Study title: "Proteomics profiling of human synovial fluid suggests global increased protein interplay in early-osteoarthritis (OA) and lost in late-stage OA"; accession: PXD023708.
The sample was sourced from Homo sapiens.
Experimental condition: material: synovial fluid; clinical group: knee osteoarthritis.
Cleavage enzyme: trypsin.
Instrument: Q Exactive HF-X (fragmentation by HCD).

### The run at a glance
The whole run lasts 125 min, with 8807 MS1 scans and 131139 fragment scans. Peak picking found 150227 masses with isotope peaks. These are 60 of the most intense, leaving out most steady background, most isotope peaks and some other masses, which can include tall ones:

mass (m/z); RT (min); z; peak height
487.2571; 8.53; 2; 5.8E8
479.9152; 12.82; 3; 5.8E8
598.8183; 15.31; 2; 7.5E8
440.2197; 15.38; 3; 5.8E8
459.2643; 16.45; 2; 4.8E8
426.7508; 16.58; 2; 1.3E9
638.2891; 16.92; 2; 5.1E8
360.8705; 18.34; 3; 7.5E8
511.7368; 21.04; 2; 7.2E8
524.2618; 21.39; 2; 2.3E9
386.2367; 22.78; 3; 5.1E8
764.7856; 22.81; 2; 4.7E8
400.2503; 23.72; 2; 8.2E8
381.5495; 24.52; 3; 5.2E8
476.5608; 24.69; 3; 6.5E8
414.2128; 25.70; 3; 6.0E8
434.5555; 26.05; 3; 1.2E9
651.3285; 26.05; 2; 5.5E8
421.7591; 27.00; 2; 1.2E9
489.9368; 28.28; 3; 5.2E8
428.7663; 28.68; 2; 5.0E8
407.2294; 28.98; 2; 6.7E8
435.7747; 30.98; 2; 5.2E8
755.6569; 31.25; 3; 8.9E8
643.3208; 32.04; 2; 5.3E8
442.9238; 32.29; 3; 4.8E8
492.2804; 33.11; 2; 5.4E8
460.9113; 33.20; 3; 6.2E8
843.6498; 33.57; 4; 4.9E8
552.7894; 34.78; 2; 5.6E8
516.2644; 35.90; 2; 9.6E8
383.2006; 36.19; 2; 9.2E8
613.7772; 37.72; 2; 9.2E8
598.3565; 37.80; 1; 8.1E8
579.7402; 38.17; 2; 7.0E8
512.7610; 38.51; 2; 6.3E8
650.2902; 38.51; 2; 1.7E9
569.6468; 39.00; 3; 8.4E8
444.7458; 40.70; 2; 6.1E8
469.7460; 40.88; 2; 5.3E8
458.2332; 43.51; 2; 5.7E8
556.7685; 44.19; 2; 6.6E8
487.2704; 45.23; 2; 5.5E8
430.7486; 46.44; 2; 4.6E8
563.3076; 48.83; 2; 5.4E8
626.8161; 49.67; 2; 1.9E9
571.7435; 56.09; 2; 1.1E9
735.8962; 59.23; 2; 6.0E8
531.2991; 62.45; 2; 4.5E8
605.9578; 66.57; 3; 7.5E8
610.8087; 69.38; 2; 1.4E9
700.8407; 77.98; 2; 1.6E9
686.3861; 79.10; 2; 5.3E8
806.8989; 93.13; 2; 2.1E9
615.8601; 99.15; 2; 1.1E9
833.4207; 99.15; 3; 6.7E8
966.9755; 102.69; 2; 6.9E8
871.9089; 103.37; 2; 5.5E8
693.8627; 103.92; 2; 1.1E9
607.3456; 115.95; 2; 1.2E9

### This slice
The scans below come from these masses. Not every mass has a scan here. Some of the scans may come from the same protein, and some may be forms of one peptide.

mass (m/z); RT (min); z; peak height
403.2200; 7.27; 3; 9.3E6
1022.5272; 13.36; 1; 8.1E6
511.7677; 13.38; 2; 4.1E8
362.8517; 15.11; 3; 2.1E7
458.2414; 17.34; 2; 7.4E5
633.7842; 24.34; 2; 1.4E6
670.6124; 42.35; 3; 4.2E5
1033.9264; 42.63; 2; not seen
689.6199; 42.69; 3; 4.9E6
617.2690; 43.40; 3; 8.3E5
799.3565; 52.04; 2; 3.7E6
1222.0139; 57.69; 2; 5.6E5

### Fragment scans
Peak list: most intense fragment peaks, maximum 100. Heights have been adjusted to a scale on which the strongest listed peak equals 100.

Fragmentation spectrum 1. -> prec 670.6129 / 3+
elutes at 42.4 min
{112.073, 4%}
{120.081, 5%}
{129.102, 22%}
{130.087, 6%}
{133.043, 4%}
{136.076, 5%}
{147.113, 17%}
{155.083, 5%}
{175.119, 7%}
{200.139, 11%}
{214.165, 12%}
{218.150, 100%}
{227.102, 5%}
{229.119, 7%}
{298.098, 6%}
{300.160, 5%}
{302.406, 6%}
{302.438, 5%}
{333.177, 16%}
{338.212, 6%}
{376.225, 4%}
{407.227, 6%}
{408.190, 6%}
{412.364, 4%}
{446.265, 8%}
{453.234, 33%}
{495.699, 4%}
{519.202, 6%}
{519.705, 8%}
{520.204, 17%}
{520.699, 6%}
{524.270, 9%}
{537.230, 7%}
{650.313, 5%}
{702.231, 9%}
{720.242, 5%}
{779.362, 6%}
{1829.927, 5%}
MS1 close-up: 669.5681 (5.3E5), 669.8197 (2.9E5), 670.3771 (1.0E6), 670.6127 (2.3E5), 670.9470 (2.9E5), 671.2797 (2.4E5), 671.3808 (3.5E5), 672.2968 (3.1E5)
Proposed peptide: C[Carbamidomethyl]HDGYSLDGPEEIEC[Carbamidomethyl]TK
Probability: 90%
Protein: Beta-2-glycoprotein 1 (APOH, P02749)
Fragment assignments:
147.11 → y1
408.19 → y3
537.23 → y4
650.31 → y5
779.36 → y6
298.10 → b2
720.24 → b6
129.10 → y1-H2O
130.09 → y1-NH3
520.20 → y4-NH3
702.23 → b6-H2O
133.04 → a1
136.08 → Y immonium

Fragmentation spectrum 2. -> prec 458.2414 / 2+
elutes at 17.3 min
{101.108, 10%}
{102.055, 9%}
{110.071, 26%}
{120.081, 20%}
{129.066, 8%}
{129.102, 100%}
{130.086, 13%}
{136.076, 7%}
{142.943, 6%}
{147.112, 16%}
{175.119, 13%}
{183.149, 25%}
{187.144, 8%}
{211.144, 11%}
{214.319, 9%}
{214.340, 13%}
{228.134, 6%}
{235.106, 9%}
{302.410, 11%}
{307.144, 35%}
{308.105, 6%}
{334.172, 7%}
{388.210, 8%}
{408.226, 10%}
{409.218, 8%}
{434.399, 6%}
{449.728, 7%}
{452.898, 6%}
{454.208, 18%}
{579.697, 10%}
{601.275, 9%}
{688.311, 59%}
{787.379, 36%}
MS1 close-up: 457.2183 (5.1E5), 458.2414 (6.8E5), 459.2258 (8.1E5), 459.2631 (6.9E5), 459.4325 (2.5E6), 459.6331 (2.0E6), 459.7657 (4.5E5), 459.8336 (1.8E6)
Proposed peptide: KVSFFC[Carbamidomethyl]K
Probability: 99%
Protein: Beta-2-glycoprotein 1 (APOH, P02749)
Fragment assignments:
147.11 → y1
307.14 → y2
454.21 → y3
601.28 → y4
688.31 → y5
787.38 → y6
129.10 → y1-H2O
130.09 → y1-NH3
211.14 → b2-NH3
101.11 → a1
449.73 → precursor-NH3^2
235.11 → internal SF
308.11 → internal FC[Carbamidomethyl]
120.08 → F immonium

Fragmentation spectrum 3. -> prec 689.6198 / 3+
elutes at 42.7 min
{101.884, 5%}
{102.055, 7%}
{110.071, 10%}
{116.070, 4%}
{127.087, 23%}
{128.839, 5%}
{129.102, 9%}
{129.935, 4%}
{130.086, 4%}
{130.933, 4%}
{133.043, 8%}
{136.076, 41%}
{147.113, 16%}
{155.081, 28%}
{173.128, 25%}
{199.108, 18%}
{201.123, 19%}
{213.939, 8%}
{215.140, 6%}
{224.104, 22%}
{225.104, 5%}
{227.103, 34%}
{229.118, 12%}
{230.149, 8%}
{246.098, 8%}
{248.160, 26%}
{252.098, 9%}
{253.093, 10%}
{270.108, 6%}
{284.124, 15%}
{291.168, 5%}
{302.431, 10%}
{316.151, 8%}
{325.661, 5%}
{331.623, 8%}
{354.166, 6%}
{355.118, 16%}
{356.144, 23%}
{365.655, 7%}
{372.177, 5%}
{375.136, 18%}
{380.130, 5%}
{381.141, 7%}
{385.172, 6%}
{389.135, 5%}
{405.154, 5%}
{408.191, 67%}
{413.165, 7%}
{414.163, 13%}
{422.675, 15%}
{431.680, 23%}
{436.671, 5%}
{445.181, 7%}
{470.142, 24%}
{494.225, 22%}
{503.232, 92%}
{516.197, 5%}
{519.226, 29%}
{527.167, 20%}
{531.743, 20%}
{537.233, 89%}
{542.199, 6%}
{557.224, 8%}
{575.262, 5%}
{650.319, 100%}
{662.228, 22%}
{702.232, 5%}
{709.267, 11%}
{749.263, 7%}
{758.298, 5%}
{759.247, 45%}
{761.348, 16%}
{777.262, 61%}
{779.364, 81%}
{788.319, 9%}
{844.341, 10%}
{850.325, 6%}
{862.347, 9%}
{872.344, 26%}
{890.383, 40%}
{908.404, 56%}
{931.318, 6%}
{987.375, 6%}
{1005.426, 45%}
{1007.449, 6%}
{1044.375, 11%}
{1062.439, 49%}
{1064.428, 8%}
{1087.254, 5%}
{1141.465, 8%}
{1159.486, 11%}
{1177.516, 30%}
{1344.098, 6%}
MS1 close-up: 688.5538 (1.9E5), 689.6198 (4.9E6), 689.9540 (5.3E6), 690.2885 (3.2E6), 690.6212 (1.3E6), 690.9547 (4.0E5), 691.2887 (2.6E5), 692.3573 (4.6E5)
Against scan 1, this peptide measures about 57.02 Da heavier. Recurring here: that scan's y1, y3, y4, y5 and y6. Moved by the same mass: scan 1's b2 to 355.12 (b3 here), b6 to 777.26 (b7 here).
Proposed peptide: GC[Carbamidomethyl]HDGYSLDGPEEIEC[Carbamidomethyl]TK
Probability: 99%
Protein: Beta-2-glycoprotein 1 (APOH, P02749)
Fragment assignments:
147.11 → y1
248.16 → y2
408.19 → y3
537.23 → y4
650.32 → y5
325.66 → y5^2
779.36 → y6
908.40 → y7
503.23 → y8^2
531.74 → y9^2
355.12 → b3
470.14 → b4
527.17 → b5
777.26 → b7
389.14 → b7^2
709.27 → b13^2
129.10 → y1-H2O
130.09 → y1-NH3
230.15 → y2-H2O
116.07 → y2-NH3^2
519.23 → y4-H2O
761.35 → y6-H2O
494.23 → y8-H2O^2
1159.49 → y10-H2O
759.25 → b7-H2O
380.13 → b7-H2O^2
872.34 → b8-H2O
436.67 → b8-H2O^2
1044.38 → b10-H2O
749.26 → a7
127.09 → internal GP-CO
155.08 → internal GP
173.13 → internal SL-CO
199.11 → internal PE-CO
201.12 → internal SL
227.10 → internal PE
229.12 → internal LD
253.09 → internal HD
270.11 → internal DGP
284.12 → internal GPE
316.15 → internal SLD
354.17 → internal EEI-H2O
356.14 → internal PEE
372.18 → internal EEI
413.17 → internal GPEE
758.30 → internal PEEIEC[Carbamidomethyl]
102.06 → E immonium
110.07 → H immonium
133.04 → C(cam) immonium
136.08 → Y immonium

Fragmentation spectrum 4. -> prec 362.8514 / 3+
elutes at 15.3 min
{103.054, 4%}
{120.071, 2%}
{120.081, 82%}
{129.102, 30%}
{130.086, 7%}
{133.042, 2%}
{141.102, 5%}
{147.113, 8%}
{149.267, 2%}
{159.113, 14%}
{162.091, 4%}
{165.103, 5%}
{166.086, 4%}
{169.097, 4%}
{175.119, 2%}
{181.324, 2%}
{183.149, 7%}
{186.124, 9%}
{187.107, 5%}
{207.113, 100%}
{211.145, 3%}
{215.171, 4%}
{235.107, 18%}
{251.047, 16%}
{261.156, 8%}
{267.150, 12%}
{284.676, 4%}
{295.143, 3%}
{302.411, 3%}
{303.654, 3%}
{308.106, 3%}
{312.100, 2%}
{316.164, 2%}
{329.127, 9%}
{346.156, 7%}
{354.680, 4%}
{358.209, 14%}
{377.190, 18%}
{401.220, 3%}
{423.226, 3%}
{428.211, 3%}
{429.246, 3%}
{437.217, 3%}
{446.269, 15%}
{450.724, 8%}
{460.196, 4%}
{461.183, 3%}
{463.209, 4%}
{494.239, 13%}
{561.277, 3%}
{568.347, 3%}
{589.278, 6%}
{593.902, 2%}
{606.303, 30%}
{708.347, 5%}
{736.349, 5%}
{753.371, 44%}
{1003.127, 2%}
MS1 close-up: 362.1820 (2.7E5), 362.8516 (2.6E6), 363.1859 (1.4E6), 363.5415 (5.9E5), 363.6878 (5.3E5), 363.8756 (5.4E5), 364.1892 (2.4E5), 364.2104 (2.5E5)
Proposed peptide: VSFFC[Carbamidomethyl]K[Carbamidomethyl]NK
Probability: 90%
Protein: Beta-2-glycoprotein 1 (APOH, P02749)
Fragment assignments:
147.11 → y1
261.16 → y2
446.27 → y3
606.30 → y4
303.65 → y4^2
753.37 → y5
377.19 → y5^2
450.72 → y6^2
494.24 → y7^2
187.11 → b2
129.10 → y1-H2O
130.09 → y1-NH3
429.25 → y3-NH3
589.28 → y4-NH3
295.14 → y4-NH3^2
736.35 → y5-NH3
169.10 → b2-H2O
316.16 → b3-H2O
159.11 → a2
207.11 → internal SF-CO
235.11 → internal SF
308.11 → internal FC[Carbamidomethyl]
346.16 → internal C[Carbamidomethyl]K[Carbamidomethyl]
460.20 → internal C[Carbamidomethyl]K[Carbamidomethyl]N
120.08 → F immonium
133.04 → C(cam) immonium

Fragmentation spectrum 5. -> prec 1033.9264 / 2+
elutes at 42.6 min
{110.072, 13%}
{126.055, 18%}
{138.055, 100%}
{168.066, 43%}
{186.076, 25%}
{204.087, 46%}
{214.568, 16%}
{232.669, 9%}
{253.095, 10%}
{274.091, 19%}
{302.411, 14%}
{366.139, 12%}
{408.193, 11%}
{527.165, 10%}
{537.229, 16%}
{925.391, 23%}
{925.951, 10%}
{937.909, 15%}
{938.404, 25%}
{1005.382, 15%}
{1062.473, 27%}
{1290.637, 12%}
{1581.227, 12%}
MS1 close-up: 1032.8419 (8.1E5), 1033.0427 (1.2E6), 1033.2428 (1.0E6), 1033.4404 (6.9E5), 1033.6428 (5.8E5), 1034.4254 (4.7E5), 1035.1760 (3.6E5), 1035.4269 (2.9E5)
The same neutral mass as scan 3, at another charge and at about the same time. The peaks in common include scan 3's b5, y3 and y4.
Proposed peptide: GC[Carbamidomethyl]HDGYSLDGPEEIEC[Carbamidomethyl]TK
Probability: 90%
Protein: Beta-2-glycoprotein 1 (APOH, P02749)
Fragment assignments:
408.19 → y3
537.23 → y4
1062.47 → y9
925.39 → y16^2
527.17 → b5
1005.38 → b9
110.07 → H immonium

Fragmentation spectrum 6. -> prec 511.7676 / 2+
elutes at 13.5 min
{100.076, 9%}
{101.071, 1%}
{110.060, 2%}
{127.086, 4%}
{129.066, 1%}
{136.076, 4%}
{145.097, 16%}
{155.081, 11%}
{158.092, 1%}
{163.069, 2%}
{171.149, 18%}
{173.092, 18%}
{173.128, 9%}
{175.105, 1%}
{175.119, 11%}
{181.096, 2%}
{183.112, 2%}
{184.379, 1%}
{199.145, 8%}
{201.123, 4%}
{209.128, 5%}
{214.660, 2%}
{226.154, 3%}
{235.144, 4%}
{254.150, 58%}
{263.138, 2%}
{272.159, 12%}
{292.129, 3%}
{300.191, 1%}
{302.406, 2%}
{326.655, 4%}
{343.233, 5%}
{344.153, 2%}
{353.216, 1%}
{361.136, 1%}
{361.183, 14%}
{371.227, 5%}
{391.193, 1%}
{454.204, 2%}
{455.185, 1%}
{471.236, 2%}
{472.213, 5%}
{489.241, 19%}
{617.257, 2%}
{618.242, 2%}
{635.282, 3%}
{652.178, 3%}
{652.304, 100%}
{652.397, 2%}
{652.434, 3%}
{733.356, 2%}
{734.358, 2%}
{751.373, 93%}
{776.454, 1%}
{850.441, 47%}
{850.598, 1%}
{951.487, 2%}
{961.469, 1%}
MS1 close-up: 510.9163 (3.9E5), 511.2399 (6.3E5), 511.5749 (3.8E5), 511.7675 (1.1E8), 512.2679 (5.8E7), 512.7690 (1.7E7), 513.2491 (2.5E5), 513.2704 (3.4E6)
Proposed peptide: ATVVYQGER
Probability: 99%
Protein: Beta-2-glycoprotein 1 (APOH, P02749)
Fragment assignments:
175.12 → y1
361.18 → y3
489.24 → y4
652.30 → y5
326.66 → y5^2
751.37 → y6
850.44 → y7
951.49 → y8
173.09 → b2
272.16 → b3
371.23 → b4
158.09 → y1-NH3
344.15 → y3-NH3
471.24 → y4-H2O
472.21 → y4-NH3
635.28 → y5-NH3
733.36 → y6-H2O
155.08 → b2-H2O
254.15 → b3-H2O
353.22 → b4-H2O
145.10 → a2
343.23 → a4
171.15 → internal VV-CO
173.13 → internal TV-CO
183.11 → internal TV-H2O
199.15 → internal VV
201.12 → internal TV
235.14 → internal VY-CO
263.14 → internal VY
292.13 → internal YQ
300.19 → internal TVV
101.07 → Q immonium
136.08 → Y immonium

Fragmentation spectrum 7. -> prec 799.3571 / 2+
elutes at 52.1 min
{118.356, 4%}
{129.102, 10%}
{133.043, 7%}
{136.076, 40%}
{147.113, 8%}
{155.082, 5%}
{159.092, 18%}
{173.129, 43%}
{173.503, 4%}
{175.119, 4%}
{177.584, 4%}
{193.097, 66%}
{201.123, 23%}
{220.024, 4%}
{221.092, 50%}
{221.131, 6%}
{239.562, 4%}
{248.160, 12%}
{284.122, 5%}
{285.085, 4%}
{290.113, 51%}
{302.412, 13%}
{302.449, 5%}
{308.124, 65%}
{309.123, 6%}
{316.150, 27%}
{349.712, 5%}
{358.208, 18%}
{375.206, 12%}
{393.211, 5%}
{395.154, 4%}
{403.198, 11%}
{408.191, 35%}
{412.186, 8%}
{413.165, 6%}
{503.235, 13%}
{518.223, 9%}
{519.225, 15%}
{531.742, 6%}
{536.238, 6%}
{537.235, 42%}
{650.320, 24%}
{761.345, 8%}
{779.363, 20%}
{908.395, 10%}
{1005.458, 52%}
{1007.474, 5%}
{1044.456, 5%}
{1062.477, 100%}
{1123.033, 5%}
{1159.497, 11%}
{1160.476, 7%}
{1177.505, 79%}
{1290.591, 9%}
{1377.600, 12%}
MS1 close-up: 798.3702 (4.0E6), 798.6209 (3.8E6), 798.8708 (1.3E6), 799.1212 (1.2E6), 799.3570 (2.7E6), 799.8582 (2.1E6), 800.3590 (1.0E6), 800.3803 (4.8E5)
Compared with scan 1, this peptide measures about 412.12 Da lighter. Shared peaks include that scan's y1, y3, y4, y5 and y6. Shifted by that mass: scan 1's b6 to 308.12 (b3 here).
Proposed peptide: GYSLDGPEEIEC[Carbamidomethyl]TK
Probability: 99%
Protein: Beta-2-glycoprotein 1 (APOH, P02749)
Fragment assignments:
147.11 → y1
248.16 → y2
408.19 → y3
537.24 → y4
650.32 → y5
779.36 → y6
908.40 → y7
1005.46 → y8
503.24 → y8^2
1062.48 → y9
531.74 → y9^2
1177.51 → y10
1290.59 → y11
221.09 → b2
308.12 → b3
536.24 → b5
129.10 → y1-H2O
519.23 → y4-H2O
761.35 → y6-H2O
1044.46 → y9-H2O
1159.50 → y10-H2O
1160.48 → y10-NH3
290.11 → b3-H2O
403.20 → b4-H2O
518.22 → b5-H2O
193.10 → a2
155.08 → internal GP
173.13 → internal SL-CO
201.12 → internal SL
284.12 → internal GPE
316.15 → internal SLD
413.17 → internal GPEE
133.04 → C(cam) immonium
136.08 → Y immonium

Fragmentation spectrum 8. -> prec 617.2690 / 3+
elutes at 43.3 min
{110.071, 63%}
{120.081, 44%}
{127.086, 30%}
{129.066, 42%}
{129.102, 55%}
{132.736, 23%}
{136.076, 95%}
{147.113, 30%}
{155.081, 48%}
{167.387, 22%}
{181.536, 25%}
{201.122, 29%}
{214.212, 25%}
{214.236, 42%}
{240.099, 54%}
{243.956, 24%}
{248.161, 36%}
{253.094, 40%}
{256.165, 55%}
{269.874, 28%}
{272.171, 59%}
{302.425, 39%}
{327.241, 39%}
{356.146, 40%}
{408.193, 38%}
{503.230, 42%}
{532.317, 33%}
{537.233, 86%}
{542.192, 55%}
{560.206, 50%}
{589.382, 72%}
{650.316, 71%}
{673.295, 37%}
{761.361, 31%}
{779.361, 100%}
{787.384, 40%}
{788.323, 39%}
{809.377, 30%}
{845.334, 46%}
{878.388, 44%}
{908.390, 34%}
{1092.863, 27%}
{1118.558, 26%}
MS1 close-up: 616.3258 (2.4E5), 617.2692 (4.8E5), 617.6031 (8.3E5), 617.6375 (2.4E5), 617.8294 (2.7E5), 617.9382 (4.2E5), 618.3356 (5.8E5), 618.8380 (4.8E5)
Compared with scan 1, this peptide measures about 160.03 Da lighter. The peaks in common include that scan's y1, y3, y4, y5 and y6. Shifted by that mass: that scan's b6 to 560.21 (b5 here).
Proposed peptide: HDGYSLDGPEEIEC[Carbamidomethyl]TK
Probability: 99%
Protein: Beta-2-glycoprotein 1 (APOH, P02749)
Fragment assignments:
147.11 → y1
248.16 → y2
408.19 → y3
537.23 → y4
650.32 → y5
779.36 → y6
908.39 → y7
503.23 → y8^2
253.09 → b2
560.21 → b5
673.30 → b6
788.32 → b7
845.33 → b8
129.10 → y1-H2O
761.36 → y6-H2O
542.19 → b5-H2O
127.09 → internal GP-CO
155.08 → internal GP
201.12 → internal SL
356.15 → internal PEE
110.07 → H immonium
136.08 → Y immonium

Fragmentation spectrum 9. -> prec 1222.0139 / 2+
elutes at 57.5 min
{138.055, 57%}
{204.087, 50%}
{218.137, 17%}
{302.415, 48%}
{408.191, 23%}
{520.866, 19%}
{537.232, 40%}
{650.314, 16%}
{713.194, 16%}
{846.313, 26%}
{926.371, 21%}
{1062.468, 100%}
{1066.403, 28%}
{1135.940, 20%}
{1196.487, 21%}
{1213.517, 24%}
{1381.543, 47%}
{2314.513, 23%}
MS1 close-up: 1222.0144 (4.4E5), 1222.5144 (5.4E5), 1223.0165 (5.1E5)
Proposed peptide: ATFGC[Carbamidomethyl]H[Carbamidomethyl]DGYSLDGPEEIEC[Carbamidomethyl]TK
Probability: 30%
Protein: Beta-2-glycoprotein 1 (APOH, P02749), if the peptide is right
Fragment assignments:
408.19 → y3
537.23 → y4
650.31 → y5
1062.47 → y9
846.31 → b7
1066.40 → b9
1381.54 → b12

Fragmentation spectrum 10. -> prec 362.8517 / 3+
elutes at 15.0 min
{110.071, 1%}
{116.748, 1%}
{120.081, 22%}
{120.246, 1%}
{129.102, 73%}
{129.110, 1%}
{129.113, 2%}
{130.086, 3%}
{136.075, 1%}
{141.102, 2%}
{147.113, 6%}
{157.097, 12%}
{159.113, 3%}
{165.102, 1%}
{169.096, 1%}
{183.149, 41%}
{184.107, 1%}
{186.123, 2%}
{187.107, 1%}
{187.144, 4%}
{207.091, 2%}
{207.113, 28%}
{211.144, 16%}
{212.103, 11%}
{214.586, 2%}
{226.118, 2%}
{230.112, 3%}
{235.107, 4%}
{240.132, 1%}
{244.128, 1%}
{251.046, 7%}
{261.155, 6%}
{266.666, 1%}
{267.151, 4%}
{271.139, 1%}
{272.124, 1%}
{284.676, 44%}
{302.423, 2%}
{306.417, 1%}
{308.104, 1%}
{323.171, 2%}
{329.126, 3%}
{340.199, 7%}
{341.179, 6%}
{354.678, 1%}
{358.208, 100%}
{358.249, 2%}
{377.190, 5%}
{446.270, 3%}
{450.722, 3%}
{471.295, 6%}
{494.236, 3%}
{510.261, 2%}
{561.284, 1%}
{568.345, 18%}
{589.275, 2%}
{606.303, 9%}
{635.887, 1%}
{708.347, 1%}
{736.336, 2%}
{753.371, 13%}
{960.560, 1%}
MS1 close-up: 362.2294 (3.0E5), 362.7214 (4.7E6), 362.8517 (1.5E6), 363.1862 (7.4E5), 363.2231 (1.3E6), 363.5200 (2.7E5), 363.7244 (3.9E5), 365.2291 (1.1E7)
Same precursor as scan 4 and at about the same time. The peaks in common include that scan's y1, y2, y3, y4, y5, y5^2, y6^2 and y7^2.
Proposed peptide: VSFFC[Carbamidomethyl]K[Carbamidomethyl]NK
Probability: 75%
Protein: Beta-2-glycoprotein 1 (APOH, P02749), if the peptide is right
Fragment assignments:
147.11 → y1
261.16 → y2
446.27 → y3
606.30 → y4
753.37 → y5
377.19 → y5^2
450.72 → y6^2
494.24 → y7^2
187.11 → b2
129.10 → y1-H2O
130.09 → y1-NH3
244.13 → y2-NH3
589.28 → y4-NH3
736.34 → y5-NH3
169.10 → b2-H2O
159.11 → a2
120.08 → F immonium

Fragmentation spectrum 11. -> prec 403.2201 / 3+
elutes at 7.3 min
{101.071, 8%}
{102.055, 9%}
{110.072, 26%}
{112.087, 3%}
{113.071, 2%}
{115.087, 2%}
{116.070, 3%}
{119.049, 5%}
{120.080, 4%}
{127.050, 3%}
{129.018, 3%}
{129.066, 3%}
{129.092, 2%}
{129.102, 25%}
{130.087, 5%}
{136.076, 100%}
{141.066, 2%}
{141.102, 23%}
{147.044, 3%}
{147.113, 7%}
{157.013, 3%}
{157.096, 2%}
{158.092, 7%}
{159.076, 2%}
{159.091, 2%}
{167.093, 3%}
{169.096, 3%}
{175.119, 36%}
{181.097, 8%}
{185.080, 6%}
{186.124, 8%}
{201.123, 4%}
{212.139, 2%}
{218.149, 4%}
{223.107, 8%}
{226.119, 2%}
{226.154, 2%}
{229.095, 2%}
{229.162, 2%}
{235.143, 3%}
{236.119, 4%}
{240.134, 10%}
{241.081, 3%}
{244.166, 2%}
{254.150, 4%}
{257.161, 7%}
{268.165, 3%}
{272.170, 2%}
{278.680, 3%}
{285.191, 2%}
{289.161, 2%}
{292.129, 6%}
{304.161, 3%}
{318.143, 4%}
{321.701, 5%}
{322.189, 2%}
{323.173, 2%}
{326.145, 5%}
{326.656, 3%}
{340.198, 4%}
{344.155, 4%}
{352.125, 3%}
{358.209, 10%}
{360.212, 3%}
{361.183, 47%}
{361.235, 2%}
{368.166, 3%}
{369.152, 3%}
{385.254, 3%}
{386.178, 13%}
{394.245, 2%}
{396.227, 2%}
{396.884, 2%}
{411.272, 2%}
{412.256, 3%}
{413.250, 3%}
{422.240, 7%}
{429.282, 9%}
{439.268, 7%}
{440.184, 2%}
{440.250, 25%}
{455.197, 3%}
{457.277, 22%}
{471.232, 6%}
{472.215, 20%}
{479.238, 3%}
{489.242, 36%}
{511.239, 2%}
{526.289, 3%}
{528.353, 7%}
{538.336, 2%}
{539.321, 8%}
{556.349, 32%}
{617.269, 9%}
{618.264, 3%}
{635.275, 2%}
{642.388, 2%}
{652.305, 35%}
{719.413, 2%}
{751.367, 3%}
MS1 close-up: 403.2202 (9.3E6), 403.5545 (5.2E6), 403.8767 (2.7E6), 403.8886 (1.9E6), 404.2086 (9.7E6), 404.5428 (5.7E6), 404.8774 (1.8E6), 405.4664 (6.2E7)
Relative to scan 6, the neutral mass is about 185.12 Da heavier. Recurring here: scan 6's y1, y3, y4, y5, y5^2 and y6. Shifted by that mass: scan 6's b2 to 358.21 (b3 here), b3 to 457.28 (b4 here), b4 to 556.35 (b5 here).
Proposed peptide: K[Carbamidomethyl]ATVVYQGER
Probability: 70%
Other contenders: [Carbamidomethyl]-KATVVYQGER (confidence 15%)
Protein: Beta-2-glycoprotein 1 (APOH, P02749)
Fragment assignments, assuming the first:
175.12 → y1
304.16 → y2
361.18 → y3
181.10 → y3^2
489.24 → y4
652.31 → y5
326.66 → y5^2
751.37 → y6
257.16 → b2
358.21 → b3
457.28 → b4
556.35 → b5
278.68 → b5^2
719.41 → b6
360.21 → b6^2
158.09 → y1-NH3
344.16 → y3-NH3
471.23 → y4-H2O
472.22 → y4-NH3
236.12 → y4-H2O^2
635.28 → y5-NH3
318.14 → y5-NH3^2
240.13 → b2-NH3
120.08 → b2-H2O^2
340.20 → b3-H2O
439.27 → b4-H2O
440.25 → b4-NH3
538.34 → b5-H2O
539.32 → b5-NH3
429.28 → a4
528.35 → a5
201.12 → internal TV
292.13 → internal YQ
101.07 → Q immonium
102.06 → E immonium
112.09 → R-NH3 immonium
136.08 → Y immonium

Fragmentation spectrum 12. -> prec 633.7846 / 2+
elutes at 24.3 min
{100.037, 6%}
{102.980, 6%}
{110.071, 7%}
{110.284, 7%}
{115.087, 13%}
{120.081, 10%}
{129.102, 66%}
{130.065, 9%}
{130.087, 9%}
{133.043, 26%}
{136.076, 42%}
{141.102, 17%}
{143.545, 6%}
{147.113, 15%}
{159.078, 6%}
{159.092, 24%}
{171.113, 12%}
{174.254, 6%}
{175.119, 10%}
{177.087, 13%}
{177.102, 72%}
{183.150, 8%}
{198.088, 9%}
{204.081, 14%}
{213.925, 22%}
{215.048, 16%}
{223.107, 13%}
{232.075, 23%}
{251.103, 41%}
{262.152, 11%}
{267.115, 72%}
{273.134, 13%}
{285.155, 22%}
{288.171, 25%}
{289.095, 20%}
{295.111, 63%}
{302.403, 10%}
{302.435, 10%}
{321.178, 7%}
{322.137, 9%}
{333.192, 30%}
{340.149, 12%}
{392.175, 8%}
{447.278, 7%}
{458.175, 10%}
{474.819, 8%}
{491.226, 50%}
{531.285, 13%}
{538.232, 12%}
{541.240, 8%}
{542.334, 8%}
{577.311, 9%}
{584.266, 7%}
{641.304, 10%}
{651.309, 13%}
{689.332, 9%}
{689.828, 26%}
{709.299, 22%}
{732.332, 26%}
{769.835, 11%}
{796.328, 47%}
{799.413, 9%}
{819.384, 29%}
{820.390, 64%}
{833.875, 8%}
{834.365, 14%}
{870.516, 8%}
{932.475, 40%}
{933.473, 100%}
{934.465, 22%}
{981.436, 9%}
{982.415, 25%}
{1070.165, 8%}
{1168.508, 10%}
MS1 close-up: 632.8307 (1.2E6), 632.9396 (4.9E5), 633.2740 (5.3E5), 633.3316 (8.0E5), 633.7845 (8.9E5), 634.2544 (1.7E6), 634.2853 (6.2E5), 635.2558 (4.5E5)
Proposed peptide: LGNWSAM[Oxidation]PSC[Carbamidomethyl]K
Probability: 99%
Protein: Beta-2-glycoprotein 1 (APOH, P02749)
Fragment assignments:
147.11 → y1
491.23 → y4
709.30 → y6
796.33 → y7
982.42 → y8
171.11 → b2
285.16 → b3
129.10 → y1-H2O
130.09 → y1-NH3
732.33 → y7-CH4SO
541.24 → b5-NH3
133.04 → C(cam) immonium
159.09 → W immonium

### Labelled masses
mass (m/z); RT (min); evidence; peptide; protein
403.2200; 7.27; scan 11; K[Carbamidomethyl]ATVVYQGER (site uncertain); APOH
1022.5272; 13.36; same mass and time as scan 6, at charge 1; ATVVYQGER; APOH
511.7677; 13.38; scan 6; ATVVYQGER; APOH
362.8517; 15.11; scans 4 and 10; VSFFC[Carbamidomethyl]K[Carbamidomethyl]NK; APOH
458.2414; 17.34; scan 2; KVSFFC[Carbamidomethyl]K; APOH
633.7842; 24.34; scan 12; LGNWSAM[Oxidation]PSC[Carbamidomethyl]K; APOH
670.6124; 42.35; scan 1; C[Carbamidomethyl]HDGYSLDGPEEIEC[Carbamidomethyl]TK; APOH
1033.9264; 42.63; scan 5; GC[Carbamidomethyl]HDGYSLDGPEEIEC[Carbamidomethyl]TK; APOH
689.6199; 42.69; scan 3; GC[Carbamidomethyl]HDGYSLDGPEEIEC[Carbamidomethyl]TK; APOH
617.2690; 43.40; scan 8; HDGYSLDGPEEIEC[Carbamidomethyl]TK; APOH
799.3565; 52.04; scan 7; GYSLDGPEEIEC[Carbamidomethyl]TK; APOH
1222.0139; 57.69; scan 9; ATFGC[Carbamidomethyl]H[Carbamidomethyl]DGYSLDGPEEIEC[Carbamidomethyl]TK (only a guess); APOH, if the peptide is right

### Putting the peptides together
- Scans 1, 2, 3, 4, 5, 6, 7, 8, 11 and 12: 9 peptides of Beta-2-glycoprotein 1 (APOH, P02749). These scans cover residues 233-261, 270-279 and 295-303 of its 345 residues. Scans 9 and 10 may belong here too.